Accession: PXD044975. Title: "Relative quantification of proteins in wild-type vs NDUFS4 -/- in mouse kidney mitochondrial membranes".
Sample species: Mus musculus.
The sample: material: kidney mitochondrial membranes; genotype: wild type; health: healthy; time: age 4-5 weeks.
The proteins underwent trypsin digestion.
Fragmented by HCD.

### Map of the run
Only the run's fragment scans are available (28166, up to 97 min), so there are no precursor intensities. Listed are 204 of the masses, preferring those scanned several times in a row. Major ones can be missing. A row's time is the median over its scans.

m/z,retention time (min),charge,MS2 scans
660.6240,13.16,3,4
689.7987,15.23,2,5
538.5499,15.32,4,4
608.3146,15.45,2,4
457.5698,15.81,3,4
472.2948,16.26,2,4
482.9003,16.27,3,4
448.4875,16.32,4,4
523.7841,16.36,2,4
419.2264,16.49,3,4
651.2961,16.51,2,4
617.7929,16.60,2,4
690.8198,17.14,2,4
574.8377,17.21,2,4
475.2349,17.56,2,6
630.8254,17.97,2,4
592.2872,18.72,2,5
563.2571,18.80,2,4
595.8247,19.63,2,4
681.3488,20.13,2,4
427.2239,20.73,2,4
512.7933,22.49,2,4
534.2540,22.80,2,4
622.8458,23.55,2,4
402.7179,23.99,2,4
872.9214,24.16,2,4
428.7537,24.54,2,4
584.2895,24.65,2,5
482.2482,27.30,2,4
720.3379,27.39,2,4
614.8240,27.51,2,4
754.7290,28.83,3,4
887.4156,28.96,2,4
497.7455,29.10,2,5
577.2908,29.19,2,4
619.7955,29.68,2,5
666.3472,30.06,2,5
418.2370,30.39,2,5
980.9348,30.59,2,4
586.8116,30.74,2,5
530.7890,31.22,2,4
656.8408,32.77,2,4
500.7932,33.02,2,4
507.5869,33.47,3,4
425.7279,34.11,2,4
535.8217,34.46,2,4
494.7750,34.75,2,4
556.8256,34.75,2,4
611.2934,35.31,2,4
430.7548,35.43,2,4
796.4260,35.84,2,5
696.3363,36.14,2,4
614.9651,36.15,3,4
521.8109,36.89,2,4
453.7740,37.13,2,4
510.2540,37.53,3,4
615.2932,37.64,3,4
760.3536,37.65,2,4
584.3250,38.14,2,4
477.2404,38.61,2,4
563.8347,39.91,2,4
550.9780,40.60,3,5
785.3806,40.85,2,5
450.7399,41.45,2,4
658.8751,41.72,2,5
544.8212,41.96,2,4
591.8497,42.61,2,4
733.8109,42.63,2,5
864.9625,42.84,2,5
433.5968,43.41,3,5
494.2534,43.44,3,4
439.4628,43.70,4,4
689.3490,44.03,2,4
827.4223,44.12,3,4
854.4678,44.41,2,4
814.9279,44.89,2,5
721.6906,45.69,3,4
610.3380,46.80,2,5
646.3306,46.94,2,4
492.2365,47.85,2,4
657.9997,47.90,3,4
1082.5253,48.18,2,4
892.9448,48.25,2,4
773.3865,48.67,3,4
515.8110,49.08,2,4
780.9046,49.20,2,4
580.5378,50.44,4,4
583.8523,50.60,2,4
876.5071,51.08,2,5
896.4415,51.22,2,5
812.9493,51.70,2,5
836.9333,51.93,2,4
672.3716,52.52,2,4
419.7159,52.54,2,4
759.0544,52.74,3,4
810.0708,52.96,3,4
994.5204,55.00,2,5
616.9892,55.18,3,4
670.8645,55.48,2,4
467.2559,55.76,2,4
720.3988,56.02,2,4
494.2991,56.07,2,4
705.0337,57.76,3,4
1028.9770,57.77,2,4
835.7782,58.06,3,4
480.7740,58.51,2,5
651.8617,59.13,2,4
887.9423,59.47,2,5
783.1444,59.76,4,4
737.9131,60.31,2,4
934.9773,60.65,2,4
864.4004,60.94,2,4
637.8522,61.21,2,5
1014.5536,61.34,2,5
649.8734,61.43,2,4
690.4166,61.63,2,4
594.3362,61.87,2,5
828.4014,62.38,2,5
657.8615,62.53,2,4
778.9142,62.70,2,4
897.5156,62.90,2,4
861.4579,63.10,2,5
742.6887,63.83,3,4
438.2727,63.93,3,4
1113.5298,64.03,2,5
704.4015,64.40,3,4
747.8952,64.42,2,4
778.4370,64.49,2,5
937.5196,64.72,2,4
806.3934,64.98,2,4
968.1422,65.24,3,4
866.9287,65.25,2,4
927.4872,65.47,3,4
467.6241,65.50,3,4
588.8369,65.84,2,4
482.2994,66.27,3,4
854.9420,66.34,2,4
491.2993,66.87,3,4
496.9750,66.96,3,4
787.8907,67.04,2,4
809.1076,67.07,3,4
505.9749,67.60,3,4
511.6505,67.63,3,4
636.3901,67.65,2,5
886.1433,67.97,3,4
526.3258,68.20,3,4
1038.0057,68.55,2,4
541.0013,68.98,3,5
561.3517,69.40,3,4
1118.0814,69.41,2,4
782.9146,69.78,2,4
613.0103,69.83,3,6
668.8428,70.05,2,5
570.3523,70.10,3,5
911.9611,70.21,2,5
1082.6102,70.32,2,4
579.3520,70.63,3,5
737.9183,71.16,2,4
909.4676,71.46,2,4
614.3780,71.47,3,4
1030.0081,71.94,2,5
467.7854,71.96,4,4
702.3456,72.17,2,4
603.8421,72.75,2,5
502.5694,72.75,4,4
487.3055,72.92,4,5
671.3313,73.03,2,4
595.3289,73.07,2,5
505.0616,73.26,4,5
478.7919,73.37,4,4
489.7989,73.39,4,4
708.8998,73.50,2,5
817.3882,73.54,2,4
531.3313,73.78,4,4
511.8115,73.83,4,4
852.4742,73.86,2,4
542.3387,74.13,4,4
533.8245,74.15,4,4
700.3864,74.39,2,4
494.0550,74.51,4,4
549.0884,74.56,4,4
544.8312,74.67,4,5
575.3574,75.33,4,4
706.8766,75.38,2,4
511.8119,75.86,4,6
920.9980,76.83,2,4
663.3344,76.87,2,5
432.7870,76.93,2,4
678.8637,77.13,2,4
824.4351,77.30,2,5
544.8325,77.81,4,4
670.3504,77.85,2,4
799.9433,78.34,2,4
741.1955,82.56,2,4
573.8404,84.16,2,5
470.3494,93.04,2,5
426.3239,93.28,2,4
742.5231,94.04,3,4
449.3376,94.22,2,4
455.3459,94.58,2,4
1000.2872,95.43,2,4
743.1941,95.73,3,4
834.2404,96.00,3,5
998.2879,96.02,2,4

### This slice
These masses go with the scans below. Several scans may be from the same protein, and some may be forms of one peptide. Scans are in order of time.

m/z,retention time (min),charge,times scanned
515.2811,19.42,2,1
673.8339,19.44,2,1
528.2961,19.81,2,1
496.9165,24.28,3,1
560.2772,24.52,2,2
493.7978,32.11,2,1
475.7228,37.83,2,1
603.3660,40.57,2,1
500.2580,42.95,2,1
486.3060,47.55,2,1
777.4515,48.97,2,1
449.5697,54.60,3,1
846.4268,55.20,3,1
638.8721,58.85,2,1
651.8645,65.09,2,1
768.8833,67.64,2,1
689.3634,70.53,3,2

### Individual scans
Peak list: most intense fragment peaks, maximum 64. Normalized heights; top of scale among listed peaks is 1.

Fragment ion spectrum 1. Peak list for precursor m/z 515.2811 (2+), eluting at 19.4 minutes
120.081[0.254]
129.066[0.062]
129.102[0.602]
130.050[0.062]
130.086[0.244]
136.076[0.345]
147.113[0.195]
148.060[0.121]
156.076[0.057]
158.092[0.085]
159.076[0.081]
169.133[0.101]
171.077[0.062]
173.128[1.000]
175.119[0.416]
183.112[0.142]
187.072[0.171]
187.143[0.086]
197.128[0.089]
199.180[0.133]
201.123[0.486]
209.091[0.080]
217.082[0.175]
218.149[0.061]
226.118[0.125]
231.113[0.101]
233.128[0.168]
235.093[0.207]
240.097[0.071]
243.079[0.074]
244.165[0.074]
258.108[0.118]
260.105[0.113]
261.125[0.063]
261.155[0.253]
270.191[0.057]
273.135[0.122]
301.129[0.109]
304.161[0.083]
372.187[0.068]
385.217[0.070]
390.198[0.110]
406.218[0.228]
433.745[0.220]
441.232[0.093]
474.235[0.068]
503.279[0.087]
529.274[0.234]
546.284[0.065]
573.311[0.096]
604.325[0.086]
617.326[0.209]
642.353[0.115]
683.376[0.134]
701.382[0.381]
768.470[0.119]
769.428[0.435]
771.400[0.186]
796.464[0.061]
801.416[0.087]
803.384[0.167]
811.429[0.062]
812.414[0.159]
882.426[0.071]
Annotation: 147.11 = y1; 261.16 = y3; 390.20 = y4; 503.28 = y5; 604.33 = y6; 701.38 = y7; 201.12 = b2; 129.10 = y1-H2O; 130.09 = y1-NH3; 372.19 = y4-H2O; 683.38 = y7-H2O; 811.43 = y8-H2O; 812.41 = y8-NH3; 406.22 = y8-H2O^2+; 183.11 = b2-H2O; 173.13 = a2; 441.23 = int(PTLE)
Candidates, best first:
1. SIQPTLEGGK (99%)

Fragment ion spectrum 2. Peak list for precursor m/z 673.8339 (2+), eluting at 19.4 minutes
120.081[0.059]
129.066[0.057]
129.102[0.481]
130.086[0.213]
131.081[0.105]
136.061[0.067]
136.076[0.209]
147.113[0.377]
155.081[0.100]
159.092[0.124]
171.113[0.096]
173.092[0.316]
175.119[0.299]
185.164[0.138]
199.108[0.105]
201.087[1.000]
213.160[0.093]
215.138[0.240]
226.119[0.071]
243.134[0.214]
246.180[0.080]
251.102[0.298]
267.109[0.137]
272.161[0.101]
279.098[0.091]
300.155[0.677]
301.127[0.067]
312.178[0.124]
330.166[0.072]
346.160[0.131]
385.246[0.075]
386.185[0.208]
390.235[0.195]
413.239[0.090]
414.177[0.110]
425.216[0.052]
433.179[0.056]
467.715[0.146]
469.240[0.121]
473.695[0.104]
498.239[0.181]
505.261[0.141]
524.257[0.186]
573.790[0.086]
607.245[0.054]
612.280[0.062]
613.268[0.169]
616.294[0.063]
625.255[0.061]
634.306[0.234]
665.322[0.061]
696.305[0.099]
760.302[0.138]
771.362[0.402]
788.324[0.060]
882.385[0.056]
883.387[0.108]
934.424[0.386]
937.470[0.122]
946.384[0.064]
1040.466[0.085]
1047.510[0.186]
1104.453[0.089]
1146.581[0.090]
Annotation: 147.11 = y1; 246.18 = y2; 390.24 = y4; 505.26 = y5; 634.31 = y6; 771.36 = y7; 386.19 = y7^2+; 934.42 = y8; 467.72 = y8^2+; 1047.51 = y9; 524.26 = y9^2+; 1146.58 = y10; 573.79 = y10^2+; 201.09 = b2; 300.16 = b3; 413.24 = b4; 129.10 = y1-H2O; 130.09 = y1-NH3; 616.29 = y6-H2O; 173.09 = a2; 272.16 = a3; 385.25 = a4; 665.32 = parent-NH3^2+; 185.16 = int(VL-CO); 213.16 = int(VL); 267.11 = int(HE); 301.13 = int(YH); 136.08 = immonium Y
Candidates, best first:
1. AEVLYHEDGSVK (99%)

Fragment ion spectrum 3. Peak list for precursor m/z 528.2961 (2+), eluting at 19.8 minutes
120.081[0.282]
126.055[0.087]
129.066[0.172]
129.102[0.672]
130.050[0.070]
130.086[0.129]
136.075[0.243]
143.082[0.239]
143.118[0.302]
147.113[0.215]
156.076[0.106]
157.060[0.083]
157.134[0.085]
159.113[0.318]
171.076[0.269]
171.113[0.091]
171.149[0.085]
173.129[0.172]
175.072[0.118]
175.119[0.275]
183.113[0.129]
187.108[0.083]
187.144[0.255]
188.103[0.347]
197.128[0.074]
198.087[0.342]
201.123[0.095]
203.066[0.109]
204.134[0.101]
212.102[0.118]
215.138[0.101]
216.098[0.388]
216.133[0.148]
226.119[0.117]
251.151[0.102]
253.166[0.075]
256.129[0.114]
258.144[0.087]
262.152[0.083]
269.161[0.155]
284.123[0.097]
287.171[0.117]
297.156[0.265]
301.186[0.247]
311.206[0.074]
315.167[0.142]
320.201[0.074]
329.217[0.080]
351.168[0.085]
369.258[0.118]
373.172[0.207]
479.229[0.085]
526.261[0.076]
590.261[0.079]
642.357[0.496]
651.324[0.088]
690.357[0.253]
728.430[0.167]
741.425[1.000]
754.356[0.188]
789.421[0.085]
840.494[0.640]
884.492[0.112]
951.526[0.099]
Annotation: no assignments
Candidates, best first: unassigned

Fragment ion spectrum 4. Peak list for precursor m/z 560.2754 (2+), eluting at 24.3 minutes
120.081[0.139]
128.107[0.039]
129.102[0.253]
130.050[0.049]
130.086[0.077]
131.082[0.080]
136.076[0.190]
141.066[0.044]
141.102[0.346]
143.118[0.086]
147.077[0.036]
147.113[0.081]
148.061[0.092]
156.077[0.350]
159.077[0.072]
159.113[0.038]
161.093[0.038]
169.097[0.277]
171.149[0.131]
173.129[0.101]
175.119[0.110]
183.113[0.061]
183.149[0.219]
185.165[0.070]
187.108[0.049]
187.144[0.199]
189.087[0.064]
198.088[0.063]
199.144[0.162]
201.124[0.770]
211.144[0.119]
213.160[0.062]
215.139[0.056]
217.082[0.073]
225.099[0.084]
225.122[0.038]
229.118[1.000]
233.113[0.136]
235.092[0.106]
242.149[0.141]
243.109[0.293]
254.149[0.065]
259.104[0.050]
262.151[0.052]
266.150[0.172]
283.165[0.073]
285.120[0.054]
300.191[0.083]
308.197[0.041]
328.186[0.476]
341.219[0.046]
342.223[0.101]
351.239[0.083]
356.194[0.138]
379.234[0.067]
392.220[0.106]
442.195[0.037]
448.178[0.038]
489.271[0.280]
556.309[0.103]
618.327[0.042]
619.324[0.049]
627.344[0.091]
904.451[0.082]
Annotation: 156.08 = y1; 243.11 = y2; 356.19 = y3; 556.31 = y5; 627.34 = y6; 904.45 = y8; 159.08 = b2; 225.10 = y2-H2O; 141.07 = b2-H2O; 198.09 = b3-H2O; 131.08 = a2; 136.08 = immonium Y
Candidates, best first:
1. ASGNYATVISH (99%)

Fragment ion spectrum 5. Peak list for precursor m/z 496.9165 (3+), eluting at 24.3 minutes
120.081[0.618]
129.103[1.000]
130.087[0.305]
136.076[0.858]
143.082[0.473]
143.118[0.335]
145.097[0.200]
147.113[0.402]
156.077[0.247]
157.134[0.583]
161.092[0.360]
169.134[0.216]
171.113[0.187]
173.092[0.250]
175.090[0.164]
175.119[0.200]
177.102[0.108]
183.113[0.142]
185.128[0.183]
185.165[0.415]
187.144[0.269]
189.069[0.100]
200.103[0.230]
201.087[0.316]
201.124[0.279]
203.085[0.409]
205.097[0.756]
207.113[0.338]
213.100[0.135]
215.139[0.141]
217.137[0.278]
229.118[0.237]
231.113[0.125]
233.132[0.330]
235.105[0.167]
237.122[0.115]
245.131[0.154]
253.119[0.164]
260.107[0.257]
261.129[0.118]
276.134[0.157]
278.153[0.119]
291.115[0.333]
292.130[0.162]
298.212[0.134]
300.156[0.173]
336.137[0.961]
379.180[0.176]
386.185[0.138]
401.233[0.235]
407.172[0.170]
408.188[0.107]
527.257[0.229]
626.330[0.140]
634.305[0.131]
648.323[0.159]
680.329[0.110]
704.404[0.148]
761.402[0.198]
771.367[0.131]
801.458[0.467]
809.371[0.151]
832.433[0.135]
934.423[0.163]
Compared with scan 2, the neutral mass is about 142.07 Da heavier. Recurring here: scan 2's y1, y6, y7, y7^2+ and y8.
Annotation: 147.11 = y1; 634.31 = y6; 771.37 = y7; 386.19 = y7^2+; 934.42 = y8; 143.08 = b2; 129.10 = y1-H2O; 130.09 = y1-NH3; 136.08 = immonium Y
Candidates, best first:
1. AAAEVLYHEDGSVK (85%)

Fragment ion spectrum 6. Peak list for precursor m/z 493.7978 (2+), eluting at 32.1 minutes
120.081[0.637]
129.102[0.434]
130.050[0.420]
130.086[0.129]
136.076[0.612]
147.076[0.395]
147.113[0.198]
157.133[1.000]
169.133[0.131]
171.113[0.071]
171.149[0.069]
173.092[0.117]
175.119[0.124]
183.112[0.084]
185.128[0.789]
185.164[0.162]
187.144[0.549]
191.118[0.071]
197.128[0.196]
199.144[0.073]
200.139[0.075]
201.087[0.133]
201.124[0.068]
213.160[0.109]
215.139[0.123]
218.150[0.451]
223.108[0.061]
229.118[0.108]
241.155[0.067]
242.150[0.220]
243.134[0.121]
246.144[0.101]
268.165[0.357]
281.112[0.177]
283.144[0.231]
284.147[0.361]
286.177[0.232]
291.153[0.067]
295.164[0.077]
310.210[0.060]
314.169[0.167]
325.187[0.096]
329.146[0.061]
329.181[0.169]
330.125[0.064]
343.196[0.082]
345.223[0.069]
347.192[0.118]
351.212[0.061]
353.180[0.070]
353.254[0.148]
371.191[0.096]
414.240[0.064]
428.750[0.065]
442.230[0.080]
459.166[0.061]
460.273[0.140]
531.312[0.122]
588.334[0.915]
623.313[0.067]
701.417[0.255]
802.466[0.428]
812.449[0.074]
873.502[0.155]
Annotation: 147.11 = y1; 218.15 = y2; 347.19 = y3; 460.27 = y4; 531.31 = y5; 588.33 = y6; 701.42 = y7; 351.21 = y7^2+; 802.47 = y8; 873.50 = y9; 185.13 = b2; 286.18 = b3; 129.10 = y1-H2O; 130.09 = y1-NH3; 200.14 = y2-H2O; 201.12 = y2-NH3; 329.18 = y3-H2O; 268.17 = b3-H2O; 157.13 = a2; 171.11 = int(LG); 173.09 = int(AT); 187.14 = int(TL-CO); 197.13 = int(TL-H2O); 201.09 = int(EA); 215.14 = int(TL); 242.15 = int(LGA); 243.13 = int(LE); 314.17 = int(ALE); 343.20 = int(ATLG); 371.19 = int(GALE)
Candidates, best first:
1. LATLGALEAK (99%)

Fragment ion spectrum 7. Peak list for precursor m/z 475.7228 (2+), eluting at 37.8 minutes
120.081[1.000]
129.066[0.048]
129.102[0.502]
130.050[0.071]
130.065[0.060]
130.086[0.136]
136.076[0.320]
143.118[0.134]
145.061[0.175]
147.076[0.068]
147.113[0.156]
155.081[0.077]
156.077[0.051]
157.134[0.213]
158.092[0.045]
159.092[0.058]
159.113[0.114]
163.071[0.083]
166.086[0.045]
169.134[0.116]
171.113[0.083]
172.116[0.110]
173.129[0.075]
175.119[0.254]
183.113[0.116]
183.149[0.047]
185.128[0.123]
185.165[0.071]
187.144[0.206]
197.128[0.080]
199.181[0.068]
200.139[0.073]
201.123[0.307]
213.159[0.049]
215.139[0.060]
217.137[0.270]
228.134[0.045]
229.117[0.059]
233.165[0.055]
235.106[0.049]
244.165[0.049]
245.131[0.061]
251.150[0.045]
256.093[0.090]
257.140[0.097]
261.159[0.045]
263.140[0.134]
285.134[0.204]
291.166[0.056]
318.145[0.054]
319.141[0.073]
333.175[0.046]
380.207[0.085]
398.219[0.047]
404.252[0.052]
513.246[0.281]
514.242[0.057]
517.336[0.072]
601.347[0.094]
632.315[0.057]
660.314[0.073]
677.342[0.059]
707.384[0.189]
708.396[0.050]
Annotation: 163.07 = y2; 285.13 = b2; 398.22 = b3; 513.25 = b4; 660.31 = b5; 145.06 = y2-H2O; 380.21 = b3-H2O; 257.14 = a2; 632.32 = a5; 120.08 = immonium F
Candidates, best first:
1. HFLDFQGS (98%)

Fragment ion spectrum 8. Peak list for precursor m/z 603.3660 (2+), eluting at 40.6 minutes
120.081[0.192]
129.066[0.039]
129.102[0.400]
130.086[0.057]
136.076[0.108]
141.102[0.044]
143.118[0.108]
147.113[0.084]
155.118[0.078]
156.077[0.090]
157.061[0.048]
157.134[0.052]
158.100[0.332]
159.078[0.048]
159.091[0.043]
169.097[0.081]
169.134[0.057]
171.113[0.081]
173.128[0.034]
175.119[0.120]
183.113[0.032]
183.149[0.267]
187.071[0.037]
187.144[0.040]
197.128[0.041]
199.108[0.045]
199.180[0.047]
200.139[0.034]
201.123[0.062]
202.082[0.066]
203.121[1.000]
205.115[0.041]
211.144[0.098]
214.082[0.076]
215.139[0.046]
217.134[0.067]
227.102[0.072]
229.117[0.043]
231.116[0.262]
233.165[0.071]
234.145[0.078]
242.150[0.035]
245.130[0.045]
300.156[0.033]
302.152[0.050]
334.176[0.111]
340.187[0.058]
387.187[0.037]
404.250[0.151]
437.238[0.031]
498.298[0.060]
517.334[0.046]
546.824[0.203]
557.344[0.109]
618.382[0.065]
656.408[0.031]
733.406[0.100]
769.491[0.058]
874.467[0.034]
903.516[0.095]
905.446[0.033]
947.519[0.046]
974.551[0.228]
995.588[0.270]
Annotation: 175.12 = y1; 557.34 = y5; 656.41 = y6; 769.49 = y7; 995.59 = y9; 498.30 = y9^2+; 546.82 = y10^2+; 211.14 = b2; 437.24 = b4; 183.15 = a2
Candidates, best first:
1. LPPEIVPATLR (99%)

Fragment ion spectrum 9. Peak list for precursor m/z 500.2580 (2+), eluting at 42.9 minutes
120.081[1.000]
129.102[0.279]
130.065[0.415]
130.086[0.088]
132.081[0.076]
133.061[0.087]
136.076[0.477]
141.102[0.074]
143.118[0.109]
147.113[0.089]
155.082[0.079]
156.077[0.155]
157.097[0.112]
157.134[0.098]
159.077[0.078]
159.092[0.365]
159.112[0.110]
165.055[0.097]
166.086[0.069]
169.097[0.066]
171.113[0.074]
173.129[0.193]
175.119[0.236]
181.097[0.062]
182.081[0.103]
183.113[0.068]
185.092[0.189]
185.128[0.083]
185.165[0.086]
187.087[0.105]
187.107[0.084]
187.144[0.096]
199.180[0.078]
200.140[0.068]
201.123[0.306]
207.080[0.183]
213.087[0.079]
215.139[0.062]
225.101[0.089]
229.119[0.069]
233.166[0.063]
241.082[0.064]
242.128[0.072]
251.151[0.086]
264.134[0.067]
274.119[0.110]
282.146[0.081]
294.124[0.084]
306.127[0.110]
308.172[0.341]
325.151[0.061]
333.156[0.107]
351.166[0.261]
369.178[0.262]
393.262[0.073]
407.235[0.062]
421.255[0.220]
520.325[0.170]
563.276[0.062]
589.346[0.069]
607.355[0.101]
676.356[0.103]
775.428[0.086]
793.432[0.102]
Annotation: 207.08 = y2; 171.11 = b2; 308.17 = b3; 421.26 = b4; 520.33 = b5; 607.36 = b6; 793.43 = b7; 589.35 = b6-H2O; 775.43 = b7-H2O; 143.12 = a2; 393.26 = a4; 159.09 = immonium W
Candidates, best first:
1. LGHLVSWMG (99%)

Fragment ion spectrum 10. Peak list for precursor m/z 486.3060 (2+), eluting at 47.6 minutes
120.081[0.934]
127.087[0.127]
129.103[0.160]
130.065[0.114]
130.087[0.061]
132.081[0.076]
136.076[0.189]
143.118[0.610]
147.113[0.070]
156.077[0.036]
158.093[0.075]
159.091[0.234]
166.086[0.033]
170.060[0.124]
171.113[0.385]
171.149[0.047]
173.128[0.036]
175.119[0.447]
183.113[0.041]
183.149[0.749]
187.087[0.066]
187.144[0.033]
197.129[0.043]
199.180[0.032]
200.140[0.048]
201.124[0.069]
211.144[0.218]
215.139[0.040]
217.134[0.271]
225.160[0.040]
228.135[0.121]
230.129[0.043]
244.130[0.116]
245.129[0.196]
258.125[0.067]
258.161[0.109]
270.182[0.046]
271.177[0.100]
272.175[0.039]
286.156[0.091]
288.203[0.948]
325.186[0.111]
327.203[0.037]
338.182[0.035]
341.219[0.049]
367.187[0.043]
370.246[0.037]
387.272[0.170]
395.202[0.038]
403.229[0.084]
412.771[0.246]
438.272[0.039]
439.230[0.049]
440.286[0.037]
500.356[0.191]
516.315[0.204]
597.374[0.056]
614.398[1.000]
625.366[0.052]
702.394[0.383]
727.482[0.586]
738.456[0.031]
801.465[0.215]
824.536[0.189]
Annotation: 175.12 = y1; 288.20 = y2; 387.27 = y3; 500.36 = y4; 614.40 = y5; 727.48 = y6; 824.54 = y7; 412.77 = y7^2+; 245.13 = b2; 158.09 = y1-NH3; 271.18 = y2-NH3; 370.25 = y3-NH3; 597.37 = y5-NH3; 217.13 = a2; 183.15 = int(PI-CO); 200.14 = int(IN-CO); 211.14 = int(PI); 228.14 = int(IN); 325.19 = int(PIN); 327.20 = int(NIV); 341.22 = int(INI); 438.27 = int(PINI); 440.29 = int(INIV); 120.08 = immonium F
Candidates, best first:
1. FPINIVLR (99%)

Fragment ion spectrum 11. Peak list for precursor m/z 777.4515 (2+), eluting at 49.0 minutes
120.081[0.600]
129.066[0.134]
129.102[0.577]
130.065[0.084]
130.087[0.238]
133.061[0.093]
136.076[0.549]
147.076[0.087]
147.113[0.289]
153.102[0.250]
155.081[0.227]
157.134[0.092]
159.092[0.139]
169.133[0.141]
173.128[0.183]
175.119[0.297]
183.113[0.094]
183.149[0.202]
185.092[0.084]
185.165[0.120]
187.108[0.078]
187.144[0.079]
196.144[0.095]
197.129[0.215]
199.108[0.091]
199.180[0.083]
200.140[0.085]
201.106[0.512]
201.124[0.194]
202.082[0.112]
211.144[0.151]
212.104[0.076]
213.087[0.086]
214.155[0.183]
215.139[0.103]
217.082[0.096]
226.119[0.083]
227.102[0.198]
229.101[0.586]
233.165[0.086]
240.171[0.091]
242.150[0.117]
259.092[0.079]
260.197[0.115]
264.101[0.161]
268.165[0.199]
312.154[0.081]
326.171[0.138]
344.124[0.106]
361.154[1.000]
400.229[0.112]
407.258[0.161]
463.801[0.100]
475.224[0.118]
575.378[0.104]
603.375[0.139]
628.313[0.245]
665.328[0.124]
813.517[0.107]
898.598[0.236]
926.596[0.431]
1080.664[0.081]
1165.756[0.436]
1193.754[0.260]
Annotation: 133.06 = y1; 264.10 = y2; 361.15 = y3; 628.31 = y6; 603.38 = b5; 813.52 = b7; 926.60 = b8; 463.80 = b8^2+; 1080.66 = b10; 1193.75 = b11; 344.12 = y3-NH3; 575.38 = a5; 898.60 = a8; 1165.76 = a11; 268.17 = int(LPG)
Candidates, best first:
1. HRIPVPILPGLPMN (99%)

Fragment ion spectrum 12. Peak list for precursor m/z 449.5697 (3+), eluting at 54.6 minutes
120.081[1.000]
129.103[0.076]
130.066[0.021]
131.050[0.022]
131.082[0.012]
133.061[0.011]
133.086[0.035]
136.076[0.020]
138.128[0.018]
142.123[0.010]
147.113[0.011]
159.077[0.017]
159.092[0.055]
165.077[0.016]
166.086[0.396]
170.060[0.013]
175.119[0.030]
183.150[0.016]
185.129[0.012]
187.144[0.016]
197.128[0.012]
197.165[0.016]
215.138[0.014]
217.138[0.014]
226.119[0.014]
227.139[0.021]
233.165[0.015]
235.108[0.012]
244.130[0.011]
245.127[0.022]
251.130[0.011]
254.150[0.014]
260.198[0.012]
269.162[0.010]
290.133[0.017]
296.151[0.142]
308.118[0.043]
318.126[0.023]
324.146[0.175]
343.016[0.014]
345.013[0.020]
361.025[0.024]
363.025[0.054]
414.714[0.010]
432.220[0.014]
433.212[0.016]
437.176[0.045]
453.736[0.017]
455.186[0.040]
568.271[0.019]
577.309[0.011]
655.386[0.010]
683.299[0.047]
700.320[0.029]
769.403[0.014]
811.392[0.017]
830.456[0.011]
Annotation: 166.09 = y1; 324.15 = b2; 455.19 = b3; 568.27 = b4; 683.30 = b5; 811.39 = b6; 437.18 = b3-H2O; 453.74 = b7-H2O^2+; 296.15 = a2; 131.08 = int(TG-CO); 159.08 = int(TG); 187.14 = int(LT-CO); 197.13 = int(LT-H2O); 215.14 = int(LT); 244.13 = int(DK); 290.13 = int(WM-CO); 318.13 = int(WM); 120.08 = immonium F; 159.09 = immonium W
Candidates, best first:
1. HWMLDKLTGVF (99%)

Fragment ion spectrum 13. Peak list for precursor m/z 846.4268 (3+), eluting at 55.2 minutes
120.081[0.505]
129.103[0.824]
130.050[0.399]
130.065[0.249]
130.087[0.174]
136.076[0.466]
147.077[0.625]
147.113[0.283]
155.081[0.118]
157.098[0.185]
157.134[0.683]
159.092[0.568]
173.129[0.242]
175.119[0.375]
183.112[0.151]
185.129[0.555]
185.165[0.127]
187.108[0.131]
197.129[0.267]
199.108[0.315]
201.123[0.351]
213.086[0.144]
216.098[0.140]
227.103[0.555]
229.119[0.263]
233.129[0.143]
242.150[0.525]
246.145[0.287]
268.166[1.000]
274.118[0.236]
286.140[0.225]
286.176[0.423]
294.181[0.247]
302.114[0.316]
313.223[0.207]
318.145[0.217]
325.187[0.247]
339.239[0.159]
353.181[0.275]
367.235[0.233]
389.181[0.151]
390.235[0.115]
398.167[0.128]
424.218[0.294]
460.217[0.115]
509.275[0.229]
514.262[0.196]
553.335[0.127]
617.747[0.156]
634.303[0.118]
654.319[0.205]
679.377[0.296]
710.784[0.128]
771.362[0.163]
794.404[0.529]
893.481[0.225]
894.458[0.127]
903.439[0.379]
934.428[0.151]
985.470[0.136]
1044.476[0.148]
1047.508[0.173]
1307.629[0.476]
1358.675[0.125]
Relative to scan 5, the neutral mass is about 1048.53 Da heavier. Recurring here: that scan's y1, y6, y7 and y8.
Annotation: 147.11 = y1; 390.24 = y4; 634.30 = y6; 771.36 = y7; 934.43 = y8; 1047.51 = y9; 903.44 = y17^2+; 185.13 = b2; 242.15 = b3; 129.10 = y1-H2O; 130.09 = y1-NH3; 187.11 = y4-NH3^2+; 157.13 = a2; 286.14 = int(GVE); 318.15 = int(YPG); 389.18 = int(PGYA); 460.22 = int(PGYAA); 136.08 = immonium Y
Candidates, best first:
1. ALGVEVYPGYAAAEVLYHEDGSVK (90%)

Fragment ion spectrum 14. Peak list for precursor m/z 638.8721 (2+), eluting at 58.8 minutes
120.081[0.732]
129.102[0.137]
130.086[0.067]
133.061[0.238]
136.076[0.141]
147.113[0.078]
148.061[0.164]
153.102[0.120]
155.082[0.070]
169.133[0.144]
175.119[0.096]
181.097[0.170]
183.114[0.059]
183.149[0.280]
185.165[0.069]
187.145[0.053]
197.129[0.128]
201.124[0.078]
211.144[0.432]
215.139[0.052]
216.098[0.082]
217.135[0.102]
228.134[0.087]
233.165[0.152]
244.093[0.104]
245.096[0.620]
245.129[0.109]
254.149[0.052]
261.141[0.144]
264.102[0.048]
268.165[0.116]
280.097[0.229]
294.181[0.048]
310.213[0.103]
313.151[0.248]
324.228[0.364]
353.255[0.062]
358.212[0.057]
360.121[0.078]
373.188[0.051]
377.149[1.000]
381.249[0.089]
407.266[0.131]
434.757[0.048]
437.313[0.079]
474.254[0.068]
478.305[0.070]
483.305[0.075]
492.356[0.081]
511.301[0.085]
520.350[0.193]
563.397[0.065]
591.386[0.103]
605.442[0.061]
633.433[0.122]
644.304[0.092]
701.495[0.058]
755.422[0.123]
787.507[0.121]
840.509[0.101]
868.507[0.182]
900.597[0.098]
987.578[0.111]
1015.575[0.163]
Annotation: 133.06 = y1; 280.10 = y2; 377.15 = y3; 644.30 = y6; 211.14 = b2; 310.21 = b3; 407.27 = b4; 520.35 = b5; 633.43 = b6; 787.51 = b8; 900.60 = b9; 216.10 = y2-CH4SO; 313.15 = y3-CH4SO; 360.12 = y3-NH3; 183.15 = a2; 492.36 = a5; 605.44 = a6; 268.17 = int(LPG); 294.18 = int(PVP); 324.23 = int(PIL); 381.25 = int(ILPG); 478.31 = int(PILPG); 591.39 = int(PILPGL)
Candidates, best first:
1. IPVPILPGLPM[+15.9949]N (99%)

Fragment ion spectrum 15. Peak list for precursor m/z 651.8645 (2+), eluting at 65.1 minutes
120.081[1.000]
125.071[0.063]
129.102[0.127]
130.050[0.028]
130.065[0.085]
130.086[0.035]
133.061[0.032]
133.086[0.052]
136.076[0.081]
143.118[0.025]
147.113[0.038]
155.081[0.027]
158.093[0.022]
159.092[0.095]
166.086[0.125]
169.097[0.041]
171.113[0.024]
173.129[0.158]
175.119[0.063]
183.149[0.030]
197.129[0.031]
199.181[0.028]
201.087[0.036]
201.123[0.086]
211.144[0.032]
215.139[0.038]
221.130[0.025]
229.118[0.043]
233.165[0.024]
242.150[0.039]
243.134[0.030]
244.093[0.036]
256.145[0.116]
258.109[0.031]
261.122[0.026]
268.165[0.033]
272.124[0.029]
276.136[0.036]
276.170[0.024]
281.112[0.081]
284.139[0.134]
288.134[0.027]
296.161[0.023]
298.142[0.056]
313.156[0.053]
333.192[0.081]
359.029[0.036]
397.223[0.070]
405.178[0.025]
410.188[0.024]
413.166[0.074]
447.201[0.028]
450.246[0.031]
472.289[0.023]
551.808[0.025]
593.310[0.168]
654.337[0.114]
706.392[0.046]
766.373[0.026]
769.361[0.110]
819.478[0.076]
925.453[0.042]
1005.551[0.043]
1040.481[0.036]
Annotation: 147.11 = y1; 333.19 = y2; 593.31 = y4; 706.39 = y5; 819.48 = y6; 1005.55 = y7; 551.81 = y8^2+; 201.12 = b2; 129.10 = y1-H2O; 130.09 = y1-NH3; 173.13 = a2; 397.22 = int(LPW); 447.20 = int(PYW); 136.08 = immonium Y; 159.09 = immonium W
Candidates, best first:
1. SLPWLLPYWK (99%)

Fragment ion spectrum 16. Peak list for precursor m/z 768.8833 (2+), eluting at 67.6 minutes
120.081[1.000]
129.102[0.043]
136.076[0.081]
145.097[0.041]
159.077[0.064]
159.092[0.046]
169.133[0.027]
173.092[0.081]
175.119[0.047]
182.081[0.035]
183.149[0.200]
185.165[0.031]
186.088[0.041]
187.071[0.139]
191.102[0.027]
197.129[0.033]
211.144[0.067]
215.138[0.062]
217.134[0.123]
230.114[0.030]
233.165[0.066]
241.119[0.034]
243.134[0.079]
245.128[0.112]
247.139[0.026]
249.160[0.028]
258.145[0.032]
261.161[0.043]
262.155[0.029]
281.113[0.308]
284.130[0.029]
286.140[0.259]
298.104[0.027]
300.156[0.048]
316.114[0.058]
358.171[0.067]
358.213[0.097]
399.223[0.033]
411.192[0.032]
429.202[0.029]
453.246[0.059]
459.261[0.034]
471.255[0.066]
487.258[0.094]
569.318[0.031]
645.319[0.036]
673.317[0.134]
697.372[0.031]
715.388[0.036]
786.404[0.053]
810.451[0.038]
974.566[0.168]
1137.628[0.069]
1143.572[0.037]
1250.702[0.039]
Annotation: 281.11 = y2; 173.09 = b2; 230.11 = b3; 358.17 = b4; 471.26 = b5; 715.39 = b7; 1143.57 = b11; 453.25 = b5-H2O; 697.37 = b7-H2O; 810.45 = b8-H2O; 145.10 = a2; 298.10 = int(EGE-H2O); 300.16 = int(LEG); 316.11 = int(EGE); 358.21 = int(LPF); 487.26 = int(PFLE); 673.32 = int(PFLEGE); 120.08 = immonium F
Candidates, best first:
1. TAGQLPFLEGEIFD (99%)

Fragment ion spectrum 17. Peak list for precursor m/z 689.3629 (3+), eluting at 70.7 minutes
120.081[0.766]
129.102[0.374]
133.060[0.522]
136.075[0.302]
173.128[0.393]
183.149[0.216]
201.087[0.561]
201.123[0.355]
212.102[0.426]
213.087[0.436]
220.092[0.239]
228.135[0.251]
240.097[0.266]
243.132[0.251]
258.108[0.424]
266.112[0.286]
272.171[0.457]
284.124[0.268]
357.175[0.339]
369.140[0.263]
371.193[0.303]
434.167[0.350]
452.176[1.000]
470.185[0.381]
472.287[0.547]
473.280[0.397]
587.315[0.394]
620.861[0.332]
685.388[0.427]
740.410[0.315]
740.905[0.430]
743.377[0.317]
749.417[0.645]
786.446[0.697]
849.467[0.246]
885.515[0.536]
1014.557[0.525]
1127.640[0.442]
Annotation: 272.17 = y2; 472.29 = y4; 587.32 = y5; 786.45 = y7; 885.52 = y8; 1014.56 = y9; 1127.64 = y10; 620.86 = y11^2+; 685.39 = y12^2+; 749.42 = y13^2+; 849.47 = y15^2+; 240.10 = b3; 369.14 = b4; 470.19 = b5; 228.14 = y4-NH3^2+; 740.41 = y13-H2O^2+; 740.91 = y13-NH3^2+; 452.18 = b5-H2O; 212.10 = a3; 173.13 = int(TV-CO); 201.09 = int(AE); 201.12 = int(TV); 243.13 = int(EL); 258.11 = int(QE); 357.18 = int(VQE); 371.19 = int(QEL)
Candidates, best first:
1. [-17.0265]-QGAETVQELLEVAKDSIPR (99%)

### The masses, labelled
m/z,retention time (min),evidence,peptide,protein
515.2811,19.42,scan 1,SIQPTLEGGK,Etfdh
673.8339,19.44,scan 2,AEVLYHEDGSVK,Etfdh
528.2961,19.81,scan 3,unlabelled,-
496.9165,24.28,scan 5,AAAEVLYHEDGSVK,Etfdh
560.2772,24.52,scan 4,ASGNYATVISH,Rpl8
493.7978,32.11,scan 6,LATLGALEAK,Entpd5
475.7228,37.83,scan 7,HFLDFQGS,Ptgr3
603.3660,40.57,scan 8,LPPEIVPATLR,Rps10
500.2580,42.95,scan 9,LGHLVSWMG,Etfdh
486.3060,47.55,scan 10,FPINIVLR,Pm20d1
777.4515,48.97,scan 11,HRIPVPILPGLPMN,Etfdh
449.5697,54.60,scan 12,HWMLDKLTGVF,Rps4x
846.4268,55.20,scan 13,ALGVEVYPGYAAAEVLYHEDGSVK,Etfdh
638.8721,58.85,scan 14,IPVPILPGLPM[+15.9949]N,Etfdh
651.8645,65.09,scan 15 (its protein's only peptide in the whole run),SLPWLLPYWK,Iah1 (rests on one peptide)
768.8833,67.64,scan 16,TAGQLPFLEGEIFD,Entpd5
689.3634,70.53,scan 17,[-17.0265]-QGAETVQELLEVAKDSIPR,Entpd5

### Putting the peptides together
- Scans 1, 2, 5, 9, 11, 13 and 14: 7 peptides of Electron transfer flavoprotein-ubiquinone oxidoreductase, mitochondrial (Etfdh, Q921G7). These scans cover residues 153-166, 175-183, 188-211 and 347-356 of its 616 residues.
- Scans 6, 16 and 17: 3 peptides of Ectonucleoside triphosphate diphosphohydrolase 5 (Entpd5, Q9WUZ9). These scans cover residues 70-83, 98-116 and 251-260 of its 427 residues.